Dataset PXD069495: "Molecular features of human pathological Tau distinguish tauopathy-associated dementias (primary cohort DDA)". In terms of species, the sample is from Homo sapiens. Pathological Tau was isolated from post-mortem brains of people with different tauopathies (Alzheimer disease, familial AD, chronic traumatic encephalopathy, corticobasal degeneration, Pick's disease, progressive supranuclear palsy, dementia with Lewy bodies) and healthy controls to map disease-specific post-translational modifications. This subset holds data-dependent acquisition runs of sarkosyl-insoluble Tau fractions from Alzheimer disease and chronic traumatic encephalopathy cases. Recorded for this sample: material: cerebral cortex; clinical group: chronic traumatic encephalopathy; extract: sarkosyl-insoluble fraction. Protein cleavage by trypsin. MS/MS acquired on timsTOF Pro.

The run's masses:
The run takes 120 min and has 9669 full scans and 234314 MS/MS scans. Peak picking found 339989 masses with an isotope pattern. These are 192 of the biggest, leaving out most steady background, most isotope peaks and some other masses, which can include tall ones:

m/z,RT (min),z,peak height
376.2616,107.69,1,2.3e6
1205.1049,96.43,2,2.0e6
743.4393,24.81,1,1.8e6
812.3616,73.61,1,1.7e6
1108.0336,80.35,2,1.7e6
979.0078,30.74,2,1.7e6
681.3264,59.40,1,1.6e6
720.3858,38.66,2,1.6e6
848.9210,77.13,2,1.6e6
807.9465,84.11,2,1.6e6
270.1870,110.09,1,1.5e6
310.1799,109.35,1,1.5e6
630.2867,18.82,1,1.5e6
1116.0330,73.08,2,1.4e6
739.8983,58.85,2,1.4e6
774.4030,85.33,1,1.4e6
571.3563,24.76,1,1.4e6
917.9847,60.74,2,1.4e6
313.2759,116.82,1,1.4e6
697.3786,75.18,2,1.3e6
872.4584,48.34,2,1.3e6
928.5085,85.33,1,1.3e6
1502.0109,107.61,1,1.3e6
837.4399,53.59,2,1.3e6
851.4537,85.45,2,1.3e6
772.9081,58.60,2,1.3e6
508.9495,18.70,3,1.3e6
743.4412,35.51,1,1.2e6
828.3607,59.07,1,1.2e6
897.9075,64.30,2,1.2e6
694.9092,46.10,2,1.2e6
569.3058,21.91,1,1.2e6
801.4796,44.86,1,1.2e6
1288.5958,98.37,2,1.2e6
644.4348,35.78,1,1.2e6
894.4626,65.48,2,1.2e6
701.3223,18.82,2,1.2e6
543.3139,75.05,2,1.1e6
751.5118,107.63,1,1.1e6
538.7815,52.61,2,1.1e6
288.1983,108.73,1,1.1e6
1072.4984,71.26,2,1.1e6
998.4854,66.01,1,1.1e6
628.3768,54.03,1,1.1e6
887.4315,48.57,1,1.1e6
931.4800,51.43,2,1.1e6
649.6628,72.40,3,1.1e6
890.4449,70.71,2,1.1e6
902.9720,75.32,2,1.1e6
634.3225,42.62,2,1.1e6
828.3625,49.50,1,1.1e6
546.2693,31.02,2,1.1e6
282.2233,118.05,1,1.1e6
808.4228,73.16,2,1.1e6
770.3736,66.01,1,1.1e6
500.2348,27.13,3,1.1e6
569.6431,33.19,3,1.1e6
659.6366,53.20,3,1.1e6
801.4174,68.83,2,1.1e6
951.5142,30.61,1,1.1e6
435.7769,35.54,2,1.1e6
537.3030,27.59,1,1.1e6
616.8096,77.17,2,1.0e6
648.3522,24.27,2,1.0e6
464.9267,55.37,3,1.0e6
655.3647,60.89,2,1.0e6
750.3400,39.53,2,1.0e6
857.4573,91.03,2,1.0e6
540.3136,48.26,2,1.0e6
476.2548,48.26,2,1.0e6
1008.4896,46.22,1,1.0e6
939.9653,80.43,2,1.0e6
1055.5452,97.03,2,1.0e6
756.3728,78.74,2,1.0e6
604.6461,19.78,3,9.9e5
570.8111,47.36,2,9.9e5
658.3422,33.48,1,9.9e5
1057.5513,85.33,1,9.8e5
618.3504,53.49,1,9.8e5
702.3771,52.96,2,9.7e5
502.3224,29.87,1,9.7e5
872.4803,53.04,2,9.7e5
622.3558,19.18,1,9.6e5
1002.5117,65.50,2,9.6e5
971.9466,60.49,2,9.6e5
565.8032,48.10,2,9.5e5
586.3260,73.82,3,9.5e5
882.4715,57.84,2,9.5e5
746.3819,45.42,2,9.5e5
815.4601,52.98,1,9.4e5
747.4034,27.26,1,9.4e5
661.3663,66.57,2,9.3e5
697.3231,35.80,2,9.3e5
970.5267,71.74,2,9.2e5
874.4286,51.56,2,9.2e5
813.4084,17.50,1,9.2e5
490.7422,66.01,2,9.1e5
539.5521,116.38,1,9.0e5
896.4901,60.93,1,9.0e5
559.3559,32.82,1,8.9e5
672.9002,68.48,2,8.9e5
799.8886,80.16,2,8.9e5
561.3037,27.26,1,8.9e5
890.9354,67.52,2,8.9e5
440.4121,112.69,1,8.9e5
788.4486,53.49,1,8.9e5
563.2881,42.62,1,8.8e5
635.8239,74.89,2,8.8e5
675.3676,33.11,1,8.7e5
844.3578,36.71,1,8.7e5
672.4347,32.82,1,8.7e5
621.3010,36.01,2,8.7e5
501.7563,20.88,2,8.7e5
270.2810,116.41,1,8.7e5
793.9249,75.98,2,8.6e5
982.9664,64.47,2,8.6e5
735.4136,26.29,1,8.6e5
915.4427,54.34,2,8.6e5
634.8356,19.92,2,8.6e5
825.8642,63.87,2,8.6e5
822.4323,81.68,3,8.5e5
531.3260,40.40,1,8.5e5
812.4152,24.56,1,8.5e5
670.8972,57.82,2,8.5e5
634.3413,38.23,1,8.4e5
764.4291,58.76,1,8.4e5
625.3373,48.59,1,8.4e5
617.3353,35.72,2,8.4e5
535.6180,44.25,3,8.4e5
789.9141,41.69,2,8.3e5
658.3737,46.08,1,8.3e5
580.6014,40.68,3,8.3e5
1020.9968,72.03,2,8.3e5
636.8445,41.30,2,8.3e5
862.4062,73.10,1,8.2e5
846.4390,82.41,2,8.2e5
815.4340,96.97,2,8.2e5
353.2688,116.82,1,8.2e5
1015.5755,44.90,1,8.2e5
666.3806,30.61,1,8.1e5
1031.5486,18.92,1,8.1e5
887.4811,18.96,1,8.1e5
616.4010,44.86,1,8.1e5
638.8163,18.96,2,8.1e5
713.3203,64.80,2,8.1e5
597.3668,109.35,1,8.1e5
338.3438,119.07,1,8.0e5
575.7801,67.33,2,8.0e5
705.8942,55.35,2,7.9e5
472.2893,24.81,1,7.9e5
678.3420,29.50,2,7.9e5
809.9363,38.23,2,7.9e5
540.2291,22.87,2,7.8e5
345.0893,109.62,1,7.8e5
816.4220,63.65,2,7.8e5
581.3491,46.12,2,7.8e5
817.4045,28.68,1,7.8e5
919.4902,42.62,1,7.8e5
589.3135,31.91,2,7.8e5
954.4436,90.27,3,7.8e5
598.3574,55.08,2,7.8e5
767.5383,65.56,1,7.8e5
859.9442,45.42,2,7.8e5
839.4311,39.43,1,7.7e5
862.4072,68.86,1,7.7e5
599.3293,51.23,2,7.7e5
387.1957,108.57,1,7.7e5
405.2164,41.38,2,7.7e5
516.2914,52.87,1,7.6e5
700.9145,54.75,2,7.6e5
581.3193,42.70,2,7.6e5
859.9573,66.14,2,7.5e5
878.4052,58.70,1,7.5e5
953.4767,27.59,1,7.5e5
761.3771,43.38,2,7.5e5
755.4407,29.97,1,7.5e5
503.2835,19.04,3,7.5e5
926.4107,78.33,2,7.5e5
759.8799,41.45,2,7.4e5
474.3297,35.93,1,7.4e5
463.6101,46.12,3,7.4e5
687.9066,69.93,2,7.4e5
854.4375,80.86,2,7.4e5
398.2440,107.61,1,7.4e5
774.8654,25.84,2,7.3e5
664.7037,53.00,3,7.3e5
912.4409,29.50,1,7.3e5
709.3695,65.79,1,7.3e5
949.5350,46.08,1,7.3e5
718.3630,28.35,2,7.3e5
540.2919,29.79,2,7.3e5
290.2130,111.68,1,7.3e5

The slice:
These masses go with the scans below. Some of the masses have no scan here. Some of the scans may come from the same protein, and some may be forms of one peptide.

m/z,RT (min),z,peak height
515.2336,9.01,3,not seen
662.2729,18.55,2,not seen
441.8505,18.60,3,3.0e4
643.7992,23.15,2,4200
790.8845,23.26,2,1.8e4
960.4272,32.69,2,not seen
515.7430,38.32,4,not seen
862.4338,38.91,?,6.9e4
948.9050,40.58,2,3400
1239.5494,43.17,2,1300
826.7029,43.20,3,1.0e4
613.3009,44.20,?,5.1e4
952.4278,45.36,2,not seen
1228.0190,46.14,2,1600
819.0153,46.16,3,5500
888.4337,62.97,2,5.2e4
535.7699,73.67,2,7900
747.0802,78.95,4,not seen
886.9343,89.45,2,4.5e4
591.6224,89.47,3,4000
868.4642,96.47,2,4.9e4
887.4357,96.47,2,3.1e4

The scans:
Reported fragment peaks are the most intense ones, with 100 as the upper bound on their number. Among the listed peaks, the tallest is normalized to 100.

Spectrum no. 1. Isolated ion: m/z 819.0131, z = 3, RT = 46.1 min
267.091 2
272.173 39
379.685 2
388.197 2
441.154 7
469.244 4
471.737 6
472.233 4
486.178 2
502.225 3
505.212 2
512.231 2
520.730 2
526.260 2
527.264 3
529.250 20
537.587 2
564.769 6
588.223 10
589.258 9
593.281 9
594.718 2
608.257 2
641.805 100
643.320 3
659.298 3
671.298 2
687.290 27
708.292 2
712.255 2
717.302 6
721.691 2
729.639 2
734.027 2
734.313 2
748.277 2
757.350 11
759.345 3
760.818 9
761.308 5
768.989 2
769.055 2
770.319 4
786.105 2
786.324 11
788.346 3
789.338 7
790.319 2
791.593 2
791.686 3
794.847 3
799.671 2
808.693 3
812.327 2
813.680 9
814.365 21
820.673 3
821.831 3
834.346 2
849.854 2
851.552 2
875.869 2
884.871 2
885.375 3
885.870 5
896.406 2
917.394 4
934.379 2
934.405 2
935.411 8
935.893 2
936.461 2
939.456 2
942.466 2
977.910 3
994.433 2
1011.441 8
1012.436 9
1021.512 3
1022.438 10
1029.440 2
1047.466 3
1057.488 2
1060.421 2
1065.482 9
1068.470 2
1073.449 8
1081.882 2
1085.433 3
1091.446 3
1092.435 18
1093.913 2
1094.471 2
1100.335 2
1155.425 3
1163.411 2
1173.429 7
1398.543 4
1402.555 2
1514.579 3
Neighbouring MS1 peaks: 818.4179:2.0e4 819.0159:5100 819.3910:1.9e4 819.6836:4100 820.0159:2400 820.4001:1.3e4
Peak annotations: y2 at 272.173 | y4 at 502.225 | y5 at 589.258 | y7 at 757.350 | y8 at 814.365 | y9 at 942.466 | y9^2 at 471.737 | y10 at 1057.488 | y10^2 at 529.250 | y11^2 at 564.769 | y12^2 at 593.281 | y13^2 at 641.805 | y14^2 at 717.302 | y15^2 at 760.818 | y16^2 at 834.346 | y17^2 at 884.871 | y18^2 at 934.405 | b3 at 441.154 | b4 at 588.223 | b5 at 687.290 | b6 at 788.346 | b7 at 935.411 | b8 at 1022.438 | b9 at 1173.429 | b12 at 1398.543 | b15^2 at 849.854 | b20^2 at 1092.435 | y10-17^2 at 520.730 | y14-18^2 at 708.292 | y17-18^2 at 875.869 | b6-18 at 770.319 | b7-18 at 917.394 | b9-18 at 1155.425 | b13-18^2 at 748.277 | b14-18^2 at 812.327 | a5 at 659.298 | int PGADK at 469.244 | int PGADKG at 526.260 | y17^2 13C at 885.375 | y17^2 13C2 at 885.870
Sequence: C[+71.0371]HEFVTFSC[+47.9847]PGADKGPASDDPR
Match probability: 0.90
Protein: Protein kinase C beta type (PRKCB, P05771)

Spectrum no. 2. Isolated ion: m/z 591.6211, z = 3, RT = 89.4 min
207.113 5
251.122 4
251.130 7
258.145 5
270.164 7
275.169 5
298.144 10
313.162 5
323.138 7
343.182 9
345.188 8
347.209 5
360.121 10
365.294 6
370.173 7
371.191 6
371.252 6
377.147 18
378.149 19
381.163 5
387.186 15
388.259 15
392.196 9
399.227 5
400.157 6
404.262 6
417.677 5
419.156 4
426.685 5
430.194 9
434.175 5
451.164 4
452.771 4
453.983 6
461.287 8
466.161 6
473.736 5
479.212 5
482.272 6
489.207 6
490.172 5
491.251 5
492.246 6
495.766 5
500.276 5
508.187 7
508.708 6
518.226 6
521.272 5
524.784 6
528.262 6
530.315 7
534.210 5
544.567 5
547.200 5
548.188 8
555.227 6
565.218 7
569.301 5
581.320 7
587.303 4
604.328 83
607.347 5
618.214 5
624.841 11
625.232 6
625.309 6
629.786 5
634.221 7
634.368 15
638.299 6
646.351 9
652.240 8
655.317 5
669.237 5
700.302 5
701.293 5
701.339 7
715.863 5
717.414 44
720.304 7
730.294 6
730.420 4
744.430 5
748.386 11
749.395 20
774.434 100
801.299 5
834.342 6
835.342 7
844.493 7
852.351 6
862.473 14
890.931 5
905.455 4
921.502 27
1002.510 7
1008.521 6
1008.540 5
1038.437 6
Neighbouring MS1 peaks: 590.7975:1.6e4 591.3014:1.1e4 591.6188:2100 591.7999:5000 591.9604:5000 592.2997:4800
Peak annotations: y2 at 275.169 | y3 at 388.259 | y5 at 604.328 | y6 at 717.414 | y7 at 774.434 | y8 at 921.502 | y9 at 1008.540 | b3 at 377.147 | b4 at 508.187 | b5 at 565.218 | b6 at 652.240 | b8 at 852.351 | y2-17 at 258.145 | y4-17 at 500.276 | y5-17 at 587.303 | y9-18^2 at 495.766 | b3-17 at 360.121 | b4-18 at 490.172 | b5-18 at 547.200 | b5-17 at 548.188 | b6-18 at 634.221 | b8-18 at 834.342 | b8-17 at 835.342 | b10-18 at 1038.437 | int ELQ at 371.191 | int GISE at 387.186 | int DFMG at 451.164
Sequence: NDFMGSLSFGISELQK
Match probability: 0.99
Protein: Protein kinase C beta type (PRKCB, P05771)

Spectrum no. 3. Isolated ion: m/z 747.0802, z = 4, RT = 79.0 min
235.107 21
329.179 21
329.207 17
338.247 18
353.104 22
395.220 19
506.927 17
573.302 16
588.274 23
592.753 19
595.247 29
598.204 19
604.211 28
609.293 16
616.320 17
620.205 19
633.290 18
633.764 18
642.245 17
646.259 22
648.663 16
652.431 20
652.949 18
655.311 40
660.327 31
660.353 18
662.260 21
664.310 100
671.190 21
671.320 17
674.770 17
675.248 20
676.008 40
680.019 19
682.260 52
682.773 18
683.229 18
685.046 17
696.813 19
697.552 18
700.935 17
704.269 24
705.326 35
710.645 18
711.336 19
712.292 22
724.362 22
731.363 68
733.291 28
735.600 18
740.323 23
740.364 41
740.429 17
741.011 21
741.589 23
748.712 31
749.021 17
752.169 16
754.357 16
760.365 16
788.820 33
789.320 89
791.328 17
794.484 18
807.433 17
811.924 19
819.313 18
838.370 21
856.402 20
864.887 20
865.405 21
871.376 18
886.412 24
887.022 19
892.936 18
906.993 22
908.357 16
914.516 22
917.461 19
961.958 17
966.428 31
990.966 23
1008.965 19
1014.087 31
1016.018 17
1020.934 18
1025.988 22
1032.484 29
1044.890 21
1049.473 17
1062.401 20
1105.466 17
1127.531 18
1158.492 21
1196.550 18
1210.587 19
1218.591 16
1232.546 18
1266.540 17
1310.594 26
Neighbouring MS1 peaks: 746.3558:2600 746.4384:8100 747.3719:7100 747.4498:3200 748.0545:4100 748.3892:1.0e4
Peak annotations: y5 at 660.327 | y6 at 731.363 | y11^2 at 642.245 | y14^2 at 788.820 | y15^2 at 838.370 | b8 at 886.412 | b9 at 1049.473 | b10 at 1196.550 | b11 at 1310.594 | y12-17^2 at 682.260
Sequence: LLSQEEGEYFNVPVPPEGSEANEELR + an iron(III) ion in place of three protons (+52.911 Da) (site open)
Match probability: 0.40
Protein: Protein kinase C beta type (PRKCB, P05771), if the peptide is right

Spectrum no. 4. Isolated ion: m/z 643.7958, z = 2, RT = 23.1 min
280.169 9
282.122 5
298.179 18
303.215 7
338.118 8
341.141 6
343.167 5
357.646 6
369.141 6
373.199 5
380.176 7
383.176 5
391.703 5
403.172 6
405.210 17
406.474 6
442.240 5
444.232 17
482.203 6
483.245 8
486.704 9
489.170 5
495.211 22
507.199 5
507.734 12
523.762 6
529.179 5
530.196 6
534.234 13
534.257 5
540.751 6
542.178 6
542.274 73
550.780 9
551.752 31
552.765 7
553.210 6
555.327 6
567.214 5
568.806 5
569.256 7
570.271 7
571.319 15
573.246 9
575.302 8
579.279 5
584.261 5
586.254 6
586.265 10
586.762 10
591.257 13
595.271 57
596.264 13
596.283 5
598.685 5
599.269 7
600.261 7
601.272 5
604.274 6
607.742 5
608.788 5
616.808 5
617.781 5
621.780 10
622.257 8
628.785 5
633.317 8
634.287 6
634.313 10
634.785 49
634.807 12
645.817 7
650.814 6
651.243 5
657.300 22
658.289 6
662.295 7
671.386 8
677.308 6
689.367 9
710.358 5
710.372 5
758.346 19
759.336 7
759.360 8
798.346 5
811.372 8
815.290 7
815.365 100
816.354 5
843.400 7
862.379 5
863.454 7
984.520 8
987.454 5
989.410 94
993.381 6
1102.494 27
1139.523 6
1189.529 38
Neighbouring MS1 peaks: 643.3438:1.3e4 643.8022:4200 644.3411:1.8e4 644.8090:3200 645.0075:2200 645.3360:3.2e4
Peak annotations: y3 at 405.210 | y4 at 542.274 | y5 at 657.300 | y6 at 758.346 | y7 at 815.365 | y8 at 989.410 | y8^2 at 495.211 | y9 at 1102.494 | y9^2 at 551.752 | y10 at 1189.529 | y10^2 at 595.271 | b3 at 298.179 | y7-17 at 798.346 | y8-17^2 at 486.704 | y10-18^2 at 586.265 | y10-17^2 at 586.762 | b3-18 at 280.169 | precursor-18^2 at 634.785
Sequence: PSLC[+71.0371]GTDHTER
Match probability: 0.99
Protein: Protein kinase C beta type (PRKCB, P05771)

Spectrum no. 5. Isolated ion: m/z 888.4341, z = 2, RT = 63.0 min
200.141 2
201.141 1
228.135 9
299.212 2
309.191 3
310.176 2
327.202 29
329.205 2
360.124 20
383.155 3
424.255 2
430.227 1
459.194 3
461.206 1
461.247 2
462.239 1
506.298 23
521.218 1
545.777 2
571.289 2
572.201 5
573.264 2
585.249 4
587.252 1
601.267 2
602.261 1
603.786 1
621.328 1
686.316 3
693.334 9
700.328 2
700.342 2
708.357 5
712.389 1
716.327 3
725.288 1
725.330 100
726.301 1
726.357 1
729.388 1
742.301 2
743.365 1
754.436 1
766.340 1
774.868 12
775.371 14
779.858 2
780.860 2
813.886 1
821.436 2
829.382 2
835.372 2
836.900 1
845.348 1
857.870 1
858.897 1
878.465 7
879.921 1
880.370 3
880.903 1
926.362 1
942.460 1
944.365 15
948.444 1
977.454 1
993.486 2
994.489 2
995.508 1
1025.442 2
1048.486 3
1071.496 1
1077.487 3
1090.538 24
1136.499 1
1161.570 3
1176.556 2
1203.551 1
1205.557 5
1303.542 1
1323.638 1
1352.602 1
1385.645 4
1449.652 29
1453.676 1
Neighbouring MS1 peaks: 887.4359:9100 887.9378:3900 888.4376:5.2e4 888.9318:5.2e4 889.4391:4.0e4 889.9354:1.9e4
Peak annotations: y4 at 506.298 | y5 at 621.328 | y6 at 708.357 | y7 at 821.436 | y8 at 878.465 | y9 at 993.486 | y10 at 1090.538 | y10^2 at 545.777 | y11 at 1205.557 | y12 at 1352.602 | y13 at 1449.652 | y13^2 at 725.330 | y14^2 at 774.868 | b2 at 228.135 | b3 at 327.202 | b4 at 424.255 | b5 at 571.289 | b6 at 686.316 | y13-64^2 at 693.334 | y13-18^2 at 716.327 | b3-18 at 309.191 | b3-17 at 310.176 | b7-17 at 766.340 | a2 at 200.141 | a3 at 299.212 | precursor-17^2 at 879.921 | int PM[+15.9949]D at 360.124 | int PM[+15.9949]DPN[+0.9840] at 572.201 | int PN[+0.9840]GLSD at 585.249 | y14^2 13C at 775.371 | y9 13C at 994.489
Sequence: NLVPM[+15.9949]DPN[+0.9840]GLSDPYVK
Match probability: 0.99
Protein: Protein kinase C beta type (PRKCB, P05771)

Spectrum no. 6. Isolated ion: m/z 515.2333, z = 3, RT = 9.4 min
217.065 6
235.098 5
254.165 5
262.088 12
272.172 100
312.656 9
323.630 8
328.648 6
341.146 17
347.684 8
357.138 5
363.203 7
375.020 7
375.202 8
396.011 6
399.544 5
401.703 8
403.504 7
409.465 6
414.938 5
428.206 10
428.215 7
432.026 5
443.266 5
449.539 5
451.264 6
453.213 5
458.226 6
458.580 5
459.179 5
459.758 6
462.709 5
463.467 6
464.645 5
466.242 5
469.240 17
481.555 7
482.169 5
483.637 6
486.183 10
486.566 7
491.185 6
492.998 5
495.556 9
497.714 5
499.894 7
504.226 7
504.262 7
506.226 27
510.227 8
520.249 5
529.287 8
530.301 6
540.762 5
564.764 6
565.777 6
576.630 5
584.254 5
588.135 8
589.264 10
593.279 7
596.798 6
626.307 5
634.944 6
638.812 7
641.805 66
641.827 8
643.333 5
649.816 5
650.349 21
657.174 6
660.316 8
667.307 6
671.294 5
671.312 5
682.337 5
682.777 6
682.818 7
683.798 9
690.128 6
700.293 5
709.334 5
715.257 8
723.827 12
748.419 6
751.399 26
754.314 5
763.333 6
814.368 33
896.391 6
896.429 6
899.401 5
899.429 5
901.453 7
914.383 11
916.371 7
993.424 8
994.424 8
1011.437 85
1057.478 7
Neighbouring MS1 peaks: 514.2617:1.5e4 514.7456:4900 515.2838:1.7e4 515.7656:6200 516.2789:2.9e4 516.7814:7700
Against scan 1, the neutral mass is about 911.34 Da lighter. Recurring here: that scan's y2, y5, y8, y10, y11^2, y12^2 and y13^2. Shifted by that mass: that scan's b9 to 262.088 (b2 here).
Peak annotations: y2 at 272.172 | y5 at 589.264 | y8 at 814.368 | y10 at 1057.478 | y11^2 at 564.764 | y12^2 at 593.279 | y13^2 at 641.805 | y13^3 at 428.206 | b2 at 262.088 | y10-18^2 at 520.249 | int PGAD at 341.146 | int PGADK at 469.240 | int PASDD at 486.183
Sequence: SC[+71.0371]PGADKGPASDDPR
Match probability: 0.99
Protein: Protein kinase C beta type (PRKCB, P05771)

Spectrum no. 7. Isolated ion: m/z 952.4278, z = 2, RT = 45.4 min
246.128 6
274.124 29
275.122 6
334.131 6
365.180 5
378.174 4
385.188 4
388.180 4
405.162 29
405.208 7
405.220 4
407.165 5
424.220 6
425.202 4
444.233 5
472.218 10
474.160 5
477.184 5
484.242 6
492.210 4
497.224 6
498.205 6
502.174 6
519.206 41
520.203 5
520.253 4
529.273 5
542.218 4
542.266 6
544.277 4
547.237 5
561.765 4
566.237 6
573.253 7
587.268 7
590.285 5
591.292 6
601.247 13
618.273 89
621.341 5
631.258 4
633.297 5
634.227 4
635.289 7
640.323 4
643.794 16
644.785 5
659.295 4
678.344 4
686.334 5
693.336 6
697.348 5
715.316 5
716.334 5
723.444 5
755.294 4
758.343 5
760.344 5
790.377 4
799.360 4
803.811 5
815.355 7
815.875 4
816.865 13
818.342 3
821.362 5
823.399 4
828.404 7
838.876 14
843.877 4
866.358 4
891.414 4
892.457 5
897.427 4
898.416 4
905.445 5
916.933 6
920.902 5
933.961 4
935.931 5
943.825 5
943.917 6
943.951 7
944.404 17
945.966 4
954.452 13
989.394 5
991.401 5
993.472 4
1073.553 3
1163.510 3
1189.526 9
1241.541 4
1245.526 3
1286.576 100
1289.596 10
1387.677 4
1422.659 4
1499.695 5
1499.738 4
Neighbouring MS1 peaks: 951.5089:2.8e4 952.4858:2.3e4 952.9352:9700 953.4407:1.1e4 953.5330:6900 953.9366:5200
Relative to scan 4, this peptide measures about 617.26 Da heavier. Recurring here: scan 4's y3, y4, y6, y7, y8 and y10.
Peak annotations: y3 at 405.208 | y4 at 542.266 | y6 at 758.343 | y7 at 815.355 | y8 at 989.394 | y10 at 1189.526 | y11 at 1286.576 | y11^2 at 643.794 | y12^2 at 693.336 | y13 at 1499.695 | y14^2 at 815.875 | b2 at 274.124 | b3 at 405.162 | b4 at 519.206 | b5 at 618.273 | b6 at 715.316 | y3-17 at 388.180 | y11-17^2 at 635.289 | b4-17 at 502.174 | b5-17 at 601.247 | b8-18 at 897.427 | b8-17 at 898.416 | a2 at 246.128 | precursor-17^2 at 943.917
Sequence: C[+71.0371]VMNVPSLC[+71.0371]GTDHTER
Match probability: 0.99
Protein: Protein kinase C beta type (PRKCB, P05771)

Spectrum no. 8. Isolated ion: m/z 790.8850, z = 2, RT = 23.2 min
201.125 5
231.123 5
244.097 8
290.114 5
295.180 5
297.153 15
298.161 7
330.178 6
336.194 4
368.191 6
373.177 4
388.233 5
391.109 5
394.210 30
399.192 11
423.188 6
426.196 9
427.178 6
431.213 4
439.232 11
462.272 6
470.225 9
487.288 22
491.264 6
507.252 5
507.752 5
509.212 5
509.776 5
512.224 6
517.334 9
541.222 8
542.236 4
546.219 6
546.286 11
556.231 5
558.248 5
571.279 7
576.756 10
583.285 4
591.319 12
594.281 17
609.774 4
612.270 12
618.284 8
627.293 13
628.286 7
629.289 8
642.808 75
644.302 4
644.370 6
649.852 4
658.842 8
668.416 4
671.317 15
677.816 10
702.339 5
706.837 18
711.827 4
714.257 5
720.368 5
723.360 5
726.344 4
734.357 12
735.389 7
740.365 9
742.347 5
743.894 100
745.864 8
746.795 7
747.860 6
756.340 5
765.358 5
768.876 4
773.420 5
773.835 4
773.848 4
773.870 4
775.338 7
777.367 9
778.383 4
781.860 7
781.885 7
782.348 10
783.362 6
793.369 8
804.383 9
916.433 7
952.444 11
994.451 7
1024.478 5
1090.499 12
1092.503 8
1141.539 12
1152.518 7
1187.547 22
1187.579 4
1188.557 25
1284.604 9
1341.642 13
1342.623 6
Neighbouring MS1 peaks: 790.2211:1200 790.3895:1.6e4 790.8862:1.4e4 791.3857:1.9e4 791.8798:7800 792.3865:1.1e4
Peak annotations: y4 at 462.272 | y5 at 591.319 | y7 at 777.367 | y10 at 1090.499 | y11 at 1187.547 | y11^2 at 594.281 | y12 at 1284.604 | y12^2 at 642.808 | y13 at 1341.642 | y13^2 at 671.317 | y14^2 at 706.837 | y15^2 at 742.347 | b4 at 297.153 | b5 at 394.210 | b6 at 491.264 | b9 at 804.383 | y6-18 at 702.339 | precursor-18^2 at 781.885 | y11 13C at 1188.557
Sequence: PAAGPPPSEGEESTVR
Match probability: 0.99
Protein: Protein kinase C beta type (PRKCB, P05771)

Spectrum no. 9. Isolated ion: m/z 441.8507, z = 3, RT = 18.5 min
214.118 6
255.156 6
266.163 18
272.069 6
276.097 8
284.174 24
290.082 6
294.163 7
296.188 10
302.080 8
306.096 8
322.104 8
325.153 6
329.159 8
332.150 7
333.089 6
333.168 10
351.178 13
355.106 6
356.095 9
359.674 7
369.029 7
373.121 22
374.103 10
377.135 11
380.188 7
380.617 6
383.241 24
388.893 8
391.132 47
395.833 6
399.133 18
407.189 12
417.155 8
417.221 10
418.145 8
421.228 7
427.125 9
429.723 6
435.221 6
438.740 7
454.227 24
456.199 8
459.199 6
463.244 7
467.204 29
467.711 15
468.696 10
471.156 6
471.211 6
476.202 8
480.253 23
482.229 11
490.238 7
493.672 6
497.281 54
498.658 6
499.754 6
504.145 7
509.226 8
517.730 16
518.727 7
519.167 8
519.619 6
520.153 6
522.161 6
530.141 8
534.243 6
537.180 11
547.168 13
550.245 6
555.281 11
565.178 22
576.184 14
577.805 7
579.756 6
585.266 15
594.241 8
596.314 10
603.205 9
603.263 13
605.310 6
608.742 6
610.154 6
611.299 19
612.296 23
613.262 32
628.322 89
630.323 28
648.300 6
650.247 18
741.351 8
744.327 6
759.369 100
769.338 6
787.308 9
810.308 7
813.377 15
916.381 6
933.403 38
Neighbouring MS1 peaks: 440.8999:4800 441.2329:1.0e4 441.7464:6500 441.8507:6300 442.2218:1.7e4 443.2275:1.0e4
Peak annotations: y2 at 284.174 | y3 at 383.241 | y4 at 497.281 | y5 at 628.322 | y6 at 759.369 | y6^2 at 380.188 | y7 at 933.403 | y7^2 at 467.204 | y8^2 at 517.730 | b2 at 290.082 | b3 at 391.132 | b4 at 565.178 | y2-18 at 266.163 | y4-17 at 480.253 | y5-17 at 611.299 | y7-17 at 916.381 | y8-17^2 at 509.226 | b2-18 at 272.069 | b3-18 at 373.121 | b4-18 at 547.168 | a4 at 537.180 | int NV at 214.118 | int C[+71.0371]M at 306.096 | int NVH at 351.178 | int MMN at 377.135 | int MMNV at 476.202
Sequence: C[+71.0371]DTC[+71.0371]MMNVHK
Match probability: 0.99
Protein: Protein kinase C beta type (PRKCB, P05771)

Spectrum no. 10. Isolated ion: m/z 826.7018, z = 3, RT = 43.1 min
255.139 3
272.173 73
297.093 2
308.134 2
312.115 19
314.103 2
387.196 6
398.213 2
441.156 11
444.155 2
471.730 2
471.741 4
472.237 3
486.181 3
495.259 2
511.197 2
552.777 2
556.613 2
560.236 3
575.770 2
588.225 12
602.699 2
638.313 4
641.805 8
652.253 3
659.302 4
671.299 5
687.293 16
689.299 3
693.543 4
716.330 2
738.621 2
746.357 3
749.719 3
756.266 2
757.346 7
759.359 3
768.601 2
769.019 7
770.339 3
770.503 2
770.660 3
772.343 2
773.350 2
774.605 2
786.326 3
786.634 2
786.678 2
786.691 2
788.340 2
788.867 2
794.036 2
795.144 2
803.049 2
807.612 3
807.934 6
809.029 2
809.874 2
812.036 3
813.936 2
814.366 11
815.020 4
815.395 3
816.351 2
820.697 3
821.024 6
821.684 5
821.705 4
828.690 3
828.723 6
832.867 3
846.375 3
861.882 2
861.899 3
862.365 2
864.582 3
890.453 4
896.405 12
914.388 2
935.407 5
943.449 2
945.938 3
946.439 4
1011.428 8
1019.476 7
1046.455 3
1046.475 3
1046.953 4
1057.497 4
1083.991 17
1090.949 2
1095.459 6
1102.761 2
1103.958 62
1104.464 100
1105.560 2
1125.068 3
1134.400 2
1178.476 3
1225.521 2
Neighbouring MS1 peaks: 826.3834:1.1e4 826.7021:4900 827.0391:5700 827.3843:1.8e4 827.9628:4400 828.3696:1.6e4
Compared with scan 1, the neutral mass is about 23.07 Da heavier. Recurring here: that scan's b6, b7, y2, y7, y8, y9^2, y10 and y13^2. Shifted by that mass, divided by the ion's charge: scan 1's b20^2 to 1103.958, y15^2 to 772.343, y17^2 to 896.405, y18^2 to 945.938.
Peak annotations: y2 at 272.173 | y3 at 387.196 | y7 at 757.346 | y8 at 814.366 | y9^2 at 471.741 | y10 at 1057.497 | y13^2 at 641.805 | y15^2 at 772.343 | y17^2 at 896.405 | y18^2 at 945.938 | y19^2 at 1019.476 | y20^2 at 1083.991 | b2 at 312.115 | b3 at 441.156 | b4 at 588.225 | b5 at 687.293 | b6 at 788.340 | b7 at 935.407 | b14^2 at 832.867 | b19^2 at 1046.455 | b20^2 at 1103.958 | b6-18 at 770.339 | b9-18 at 1178.476 | b20-17^2 at 1095.459 | a5 at 659.302 | precursor-18^3 at 820.697 | precursor-17^3 at 821.024 | int PASDD at 486.181 | int FVTF at 495.259 | y18^2 13C at 946.439 | b19^2 13C at 1046.953 | b20^2 13C at 1104.464
Sequence: C[+71.0371]HEFVTFSC[+71.0371]PGADKGPASDDPR
Match probability: 0.99
Protein: Protein kinase C beta type (PRKCB, P05771)

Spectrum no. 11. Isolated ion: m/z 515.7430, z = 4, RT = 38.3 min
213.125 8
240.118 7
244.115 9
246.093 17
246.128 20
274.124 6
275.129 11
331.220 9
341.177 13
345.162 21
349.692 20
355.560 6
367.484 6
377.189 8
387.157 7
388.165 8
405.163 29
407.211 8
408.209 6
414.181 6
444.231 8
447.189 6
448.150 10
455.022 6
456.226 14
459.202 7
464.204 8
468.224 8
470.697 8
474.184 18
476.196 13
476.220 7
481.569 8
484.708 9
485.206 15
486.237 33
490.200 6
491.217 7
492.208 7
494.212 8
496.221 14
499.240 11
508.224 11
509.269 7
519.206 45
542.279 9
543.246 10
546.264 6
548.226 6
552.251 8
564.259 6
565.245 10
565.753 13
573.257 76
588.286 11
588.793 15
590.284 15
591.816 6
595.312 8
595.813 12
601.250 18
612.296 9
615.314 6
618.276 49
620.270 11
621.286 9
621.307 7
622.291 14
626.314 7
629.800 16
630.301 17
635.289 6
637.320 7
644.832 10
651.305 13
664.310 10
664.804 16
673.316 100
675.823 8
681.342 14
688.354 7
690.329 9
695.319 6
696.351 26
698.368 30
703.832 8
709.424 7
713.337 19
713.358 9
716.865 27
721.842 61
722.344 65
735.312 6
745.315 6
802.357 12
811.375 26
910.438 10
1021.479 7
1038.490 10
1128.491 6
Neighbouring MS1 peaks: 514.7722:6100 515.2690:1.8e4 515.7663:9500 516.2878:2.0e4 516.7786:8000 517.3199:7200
Against scan 7, this peptide measures about 156.10 Da heavier. The peaks in common include that scan's b2, b3, b4 and b5. Moved by the same mass, divided by the ion's charge: that scan's y4 to 698.368 (y5 here), y11^2 to 721.842 (y12^2 here).
Peak annotations: y2 at 331.220 | y5 at 698.368 | y5^2 at 349.692 | y8^2 at 486.237 | y9^2 at 573.257 | y10^2 at 629.800 | y11^2 at 673.316 | y12^2 at 721.842 | y12^3 at 481.569 | b2 at 274.124 | b3 at 405.163 | b4 at 519.206 | b5 at 618.276 | b7 at 802.357 | y5-17 at 681.342 | y5-17^2 at 341.177 | y9-18^2 at 564.259 | y10-17^2 at 621.286 | y11-18^2 at 664.310 | y11-17^2 at 664.804 | y12-17^2 at 713.337 | b3-18 at 387.157 | b5-17 at 601.250 | b10-18 at 1128.491 | a2 at 246.128 | int VMNV at 444.231 | int C[+71.0371]GTD at 448.150 | y10^2 13C at 630.301 | y12^2 13C at 722.344
Sequence: C[+71.0371]VMNVPSLC[+71.0371]GTDHTERR
Match probability: 0.99
Protein: Protein kinase C beta type (PRKCB, P05771)

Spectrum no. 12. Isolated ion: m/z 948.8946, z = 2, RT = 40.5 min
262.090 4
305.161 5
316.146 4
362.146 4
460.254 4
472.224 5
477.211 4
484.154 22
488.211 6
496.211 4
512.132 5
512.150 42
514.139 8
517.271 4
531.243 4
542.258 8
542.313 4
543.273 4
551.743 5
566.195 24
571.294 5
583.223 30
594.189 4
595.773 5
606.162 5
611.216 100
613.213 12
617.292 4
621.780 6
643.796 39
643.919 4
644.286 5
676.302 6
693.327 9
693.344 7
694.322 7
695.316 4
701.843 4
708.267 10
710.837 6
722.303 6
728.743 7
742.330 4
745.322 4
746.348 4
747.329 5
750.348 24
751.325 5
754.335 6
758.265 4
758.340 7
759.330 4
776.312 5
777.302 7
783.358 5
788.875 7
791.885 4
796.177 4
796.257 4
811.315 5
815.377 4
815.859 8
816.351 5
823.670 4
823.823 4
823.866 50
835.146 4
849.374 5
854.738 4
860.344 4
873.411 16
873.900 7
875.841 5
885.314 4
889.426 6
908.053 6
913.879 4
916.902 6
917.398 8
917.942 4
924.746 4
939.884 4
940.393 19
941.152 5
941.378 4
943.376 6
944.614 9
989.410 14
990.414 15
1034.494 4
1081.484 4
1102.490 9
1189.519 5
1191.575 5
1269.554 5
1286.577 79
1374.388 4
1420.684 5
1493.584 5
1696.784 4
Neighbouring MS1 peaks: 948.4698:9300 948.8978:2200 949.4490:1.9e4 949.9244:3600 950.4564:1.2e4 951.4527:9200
Relative to scan 7, the neutral mass is about 7.07 Da lighter. Recurring here: that scan's y6, y8, y10, y11, y11^2 and y12^2. Shifted by that mass: that scan's b4 to 512.150, b5 to 611.216.
Peak annotations: y6 at 758.340 | y8 at 989.410 | y9 at 1102.490 | y9^2 at 551.743 | y10 at 1189.519 | y11 at 1286.577 | y11^2 at 643.796 | y12^2 at 693.327 | y13^2 at 750.348 | y14^2 at 823.866 | y15^2 at 873.411 | b4 at 512.150 | b5 at 611.216 | b6 at 708.267 | y11-17 at 1269.554 | b5-17 at 594.189 | a4 at 484.154 | a5 at 583.223 | precursor-64^2 at 916.902 | precursor-18^2 at 939.884 | precursor-17^2 at 940.393 | int PSLC[+71.0371] at 472.224 | precursor-64^2 13C at 917.398 | y8 13C at 990.414
Sequence: C[+47.9847]VM[+15.9949]NVPSLC[+71.0371]GTDHTER
Match probability: 0.90
Protein: Protein kinase C beta type (PRKCB, P05771)

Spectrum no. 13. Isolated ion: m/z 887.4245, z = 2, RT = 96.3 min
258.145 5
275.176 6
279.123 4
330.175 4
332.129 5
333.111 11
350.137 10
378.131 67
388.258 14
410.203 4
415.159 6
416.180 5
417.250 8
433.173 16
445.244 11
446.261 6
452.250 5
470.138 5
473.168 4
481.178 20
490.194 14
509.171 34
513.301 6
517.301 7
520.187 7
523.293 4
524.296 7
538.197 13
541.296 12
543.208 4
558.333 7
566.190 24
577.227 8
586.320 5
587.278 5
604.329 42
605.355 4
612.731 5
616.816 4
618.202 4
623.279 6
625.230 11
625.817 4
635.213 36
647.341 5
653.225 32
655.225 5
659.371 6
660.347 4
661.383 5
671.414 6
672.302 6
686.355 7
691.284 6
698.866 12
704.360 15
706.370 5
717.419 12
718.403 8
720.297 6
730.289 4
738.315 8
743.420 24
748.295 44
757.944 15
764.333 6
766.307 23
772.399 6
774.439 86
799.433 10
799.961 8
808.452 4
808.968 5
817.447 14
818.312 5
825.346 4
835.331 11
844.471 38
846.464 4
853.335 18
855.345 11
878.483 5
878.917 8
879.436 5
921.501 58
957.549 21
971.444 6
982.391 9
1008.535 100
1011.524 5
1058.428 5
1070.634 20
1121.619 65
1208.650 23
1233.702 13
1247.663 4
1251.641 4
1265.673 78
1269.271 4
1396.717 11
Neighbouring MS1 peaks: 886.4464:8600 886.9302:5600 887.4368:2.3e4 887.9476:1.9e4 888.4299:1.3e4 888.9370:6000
Compared with scan 2, the neutral mass is about 0.99 Da heavier. Recurring here: that scan's y2, y3, y5, y6, y7, y8 and y9. Moved by the same mass: scan 2's b3 to 378.131, b4 to 509.171, b6 to 653.225, b8 to 853.335.
Peak annotations: y2 at 275.176 | y3 at 388.258 | y4 at 517.301 | y5 at 604.329 | y6 at 717.419 | y7 at 774.439 | y8 at 921.501 | y9 at 1008.535 | y10 at 1121.619 | y11 at 1208.650 | y12 at 1265.673 | y13 at 1396.717 | y13^2 at 698.866 | y14^2 at 772.399 | b3 at 378.131 | b4 at 509.171 | b5 at 566.190 | b6 at 653.225 | b7 at 766.307 | b8 at 853.335 | y2-17 at 258.145 | y5-18 at 586.320 | y8-18^2 at 452.250 | y12-18 at 1247.663 | b6-18 at 635.213 | b7-18 at 748.295 | b8-18 at 835.331 | b9-18 at 982.391 | a3 at 350.137 | a4 at 481.178 | a5 at 538.197 | a6 at 625.230 | a7 at 738.315 | a8 at 825.346 | precursor-17^2 at 878.917
Sequence: N[+0.9840]DFMGSLSFGISELQK
Match probability: 0.99
Protein: Protein kinase C beta type (PRKCB, P05771)

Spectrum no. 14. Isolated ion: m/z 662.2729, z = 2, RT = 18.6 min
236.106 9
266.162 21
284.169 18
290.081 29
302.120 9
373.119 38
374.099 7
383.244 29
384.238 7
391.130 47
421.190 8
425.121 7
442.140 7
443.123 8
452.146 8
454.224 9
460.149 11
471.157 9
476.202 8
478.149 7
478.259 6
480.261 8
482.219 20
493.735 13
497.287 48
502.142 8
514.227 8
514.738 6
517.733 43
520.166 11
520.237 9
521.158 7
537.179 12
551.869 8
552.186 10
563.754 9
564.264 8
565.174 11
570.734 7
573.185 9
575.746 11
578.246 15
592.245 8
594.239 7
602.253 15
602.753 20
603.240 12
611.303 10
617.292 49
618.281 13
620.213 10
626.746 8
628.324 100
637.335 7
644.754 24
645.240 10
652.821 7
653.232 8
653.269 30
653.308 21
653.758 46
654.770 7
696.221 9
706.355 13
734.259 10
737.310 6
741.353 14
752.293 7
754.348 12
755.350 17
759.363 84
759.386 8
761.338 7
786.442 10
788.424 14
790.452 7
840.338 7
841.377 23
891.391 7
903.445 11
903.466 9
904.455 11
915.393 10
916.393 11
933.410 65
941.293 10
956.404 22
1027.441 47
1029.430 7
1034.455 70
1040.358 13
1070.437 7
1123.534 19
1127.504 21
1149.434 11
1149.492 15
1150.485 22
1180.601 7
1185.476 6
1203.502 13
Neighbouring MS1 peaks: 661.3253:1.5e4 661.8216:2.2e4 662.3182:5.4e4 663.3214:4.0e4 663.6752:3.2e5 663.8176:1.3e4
Same neutral mass as scan 9, at another charge and at about the same time. Shared peaks include scan 9's b4, y2, y3, y4, y5, y6, y7 and y8^2.
Peak annotations: y2 at 284.169 | y3 at 383.244 | y4 at 497.287 | y5 at 628.324 | y6 at 759.363 | y7 at 933.410 | y8 at 1034.455 | y8^2 at 517.733 | y9 at 1149.492 | b2 at 290.081 | b3 at 391.130 | b4 at 565.174 | b5 at 696.221 | b7 at 941.293 | b8 at 1040.358 | y2-18 at 266.162 | y4-17 at 480.261 | y5-17 at 611.303 | y7-17 at 916.393 | b3-18 at 373.119 | a4 at 537.179 | precursor-18^2 at 653.269 | precursor-17^2 at 653.758 | int MMNV at 476.202 | int MNVH at 482.219
Sequence: C[+71.0371]DTC[+71.0371]MMNVHK
Match probability: 0.99
Protein: Protein kinase C beta type (PRKCB, P05771)

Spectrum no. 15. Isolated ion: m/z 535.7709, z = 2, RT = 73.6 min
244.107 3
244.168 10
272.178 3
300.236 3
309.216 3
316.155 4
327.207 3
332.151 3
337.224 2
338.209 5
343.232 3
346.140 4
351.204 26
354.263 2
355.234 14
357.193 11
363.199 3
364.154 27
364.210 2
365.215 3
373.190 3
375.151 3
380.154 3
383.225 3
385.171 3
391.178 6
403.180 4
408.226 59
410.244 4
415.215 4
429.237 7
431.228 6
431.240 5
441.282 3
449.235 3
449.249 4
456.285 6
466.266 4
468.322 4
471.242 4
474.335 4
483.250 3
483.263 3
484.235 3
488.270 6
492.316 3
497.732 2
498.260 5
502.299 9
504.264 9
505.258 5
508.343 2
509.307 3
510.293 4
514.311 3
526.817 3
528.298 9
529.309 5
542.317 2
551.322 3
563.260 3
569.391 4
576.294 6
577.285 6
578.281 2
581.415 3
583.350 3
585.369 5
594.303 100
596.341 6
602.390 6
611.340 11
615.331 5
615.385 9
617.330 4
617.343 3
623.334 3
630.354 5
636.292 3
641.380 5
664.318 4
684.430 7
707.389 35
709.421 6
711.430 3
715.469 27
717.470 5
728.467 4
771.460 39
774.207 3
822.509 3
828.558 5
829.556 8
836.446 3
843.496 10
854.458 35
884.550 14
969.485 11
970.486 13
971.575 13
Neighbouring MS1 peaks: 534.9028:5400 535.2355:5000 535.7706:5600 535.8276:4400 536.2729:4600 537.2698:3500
Peak annotations: y3 at 351.204 | y4 at 408.226 | y5 at 594.303 | y6 at 707.389 | y7 at 854.458 | y8 at 969.485 | b3 at 364.154 | b3-18 at 346.140 | int IWG at 357.193 | int WGF at 391.178 | int FIWG at 504.264
Sequence: TDFIWGFGK
Match probability: 0.99
Protein: Protein kinase C beta type (PRKCB, P05771) (or a close relative)

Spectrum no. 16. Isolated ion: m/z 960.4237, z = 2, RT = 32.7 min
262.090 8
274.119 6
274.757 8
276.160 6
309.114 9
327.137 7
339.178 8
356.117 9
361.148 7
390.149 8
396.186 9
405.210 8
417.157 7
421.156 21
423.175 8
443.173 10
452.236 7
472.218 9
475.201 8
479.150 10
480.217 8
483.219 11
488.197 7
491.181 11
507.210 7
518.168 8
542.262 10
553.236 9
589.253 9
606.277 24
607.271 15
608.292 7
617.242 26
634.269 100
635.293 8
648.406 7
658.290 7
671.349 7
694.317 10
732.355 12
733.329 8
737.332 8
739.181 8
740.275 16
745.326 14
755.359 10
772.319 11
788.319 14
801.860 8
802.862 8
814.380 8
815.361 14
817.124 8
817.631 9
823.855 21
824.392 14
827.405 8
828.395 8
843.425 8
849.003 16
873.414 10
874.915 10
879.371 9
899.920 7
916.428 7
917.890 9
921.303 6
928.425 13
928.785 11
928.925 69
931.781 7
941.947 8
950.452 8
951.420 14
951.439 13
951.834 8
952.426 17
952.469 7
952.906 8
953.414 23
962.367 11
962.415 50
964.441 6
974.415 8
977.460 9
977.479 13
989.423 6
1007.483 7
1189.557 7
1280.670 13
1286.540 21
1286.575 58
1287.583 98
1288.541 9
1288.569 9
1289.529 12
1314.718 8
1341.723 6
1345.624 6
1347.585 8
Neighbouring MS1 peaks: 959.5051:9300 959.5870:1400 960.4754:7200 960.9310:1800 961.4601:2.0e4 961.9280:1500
Relative to scan 7, this peptide measures about 15.99 Da heavier. The peaks in common include that scan's b2, y3, y4, y7 and y11. Moved by the same mass, divided by the ion's charge: scan 7's b3 to 421.156, b5 to 634.269, y14^2 to 823.855.
Peak annotations: y3 at 405.210 | y4 at 542.262 | y7 at 815.361 | y8 at 989.423 | y11 at 1286.575 | y14^2 at 823.855 | y15^2 at 873.414 | b2 at 274.119 | b3 at 421.156 | b5 at 634.269 | b4-17 at 518.168 | b5-17 at 617.242 | precursor-64^2 at 928.425 | precursor-18^2 at 951.420 | int PSLC[+71.0371] at 472.218
Sequence: C[+71.0371]VM[+15.9949]NVPSLC[+71.0371]GTDHTER
Match probability: 0.99
Protein: Protein kinase C beta type (PRKCB, P05771)

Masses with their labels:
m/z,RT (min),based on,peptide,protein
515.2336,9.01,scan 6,SC[+71.0371]PGADKGPASDDPR,PRKCB
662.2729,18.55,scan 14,C[+71.0371]DTC[+71.0371]MMNVHK,PRKCB
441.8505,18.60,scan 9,C[+71.0371]DTC[+71.0371]MMNVHK,PRKCB
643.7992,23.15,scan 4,PSLC[+71.0371]GTDHTER,PRKCB
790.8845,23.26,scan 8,PAAGPPPSEGEESTVR,PRKCB
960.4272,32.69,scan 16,C[+71.0371]VM[+15.9949]NVPSLC[+71.0371]GTDHTER,PRKCB
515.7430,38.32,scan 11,C[+71.0371]VMNVPSLC[+71.0371]GTDHTERR,PRKCB
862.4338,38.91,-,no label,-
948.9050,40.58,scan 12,C[+47.9847]VM[+15.9949]NVPSLC[+71.0371]GTDHTER,PRKCB
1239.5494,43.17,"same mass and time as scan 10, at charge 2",C[+71.0371]HEFVTFSC[+71.0371]PGADKGPASDDPR,PRKCB
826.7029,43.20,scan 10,C[+71.0371]HEFVTFSC[+71.0371]PGADKGPASDDPR,PRKCB
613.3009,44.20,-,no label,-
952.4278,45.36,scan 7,C[+71.0371]VMNVPSLC[+71.0371]GTDHTER,PRKCB
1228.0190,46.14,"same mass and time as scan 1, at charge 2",C[+71.0371]HEFVTFSC[+47.9847]PGADKGPASDDPR,PRKCB
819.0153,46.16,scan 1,C[+71.0371]HEFVTFSC[+47.9847]PGADKGPASDDPR,PRKCB
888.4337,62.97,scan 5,NLVPM[+15.9949]DPN[+0.9840]GLSDPYVK,PRKCB
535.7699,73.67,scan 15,TDFIWGFGK,PRKCB (or a close relative)
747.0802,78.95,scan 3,LLSQEEGEYFNVPVPPEGSEANEELR with an iron(III) ion in place of three protons (+52.911 Da); the site is not settled (only a guess),"PRKCB, if the peptide is right"
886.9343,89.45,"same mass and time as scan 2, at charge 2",NDFMGSLSFGISELQK,PRKCB
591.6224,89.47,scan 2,NDFMGSLSFGISELQK,PRKCB
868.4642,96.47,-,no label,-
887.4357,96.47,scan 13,N[+0.9840]DFMGSLSFGISELQK,PRKCB

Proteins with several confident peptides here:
- Scans 1, 2, 4, 5, 6, 7, 8, 9, 10, 11, 12, 13, 14, 15 and 16: 10 peptides of Protein kinase C beta type (PRKCB, P05771). These scans cover residues 4-19, 54-62, 78-99, 132-141, 143-159, 182-197 and 253-268 of its 671 residues. 1 of the peptides could also come from a close relative. Scan 3 may belong here too.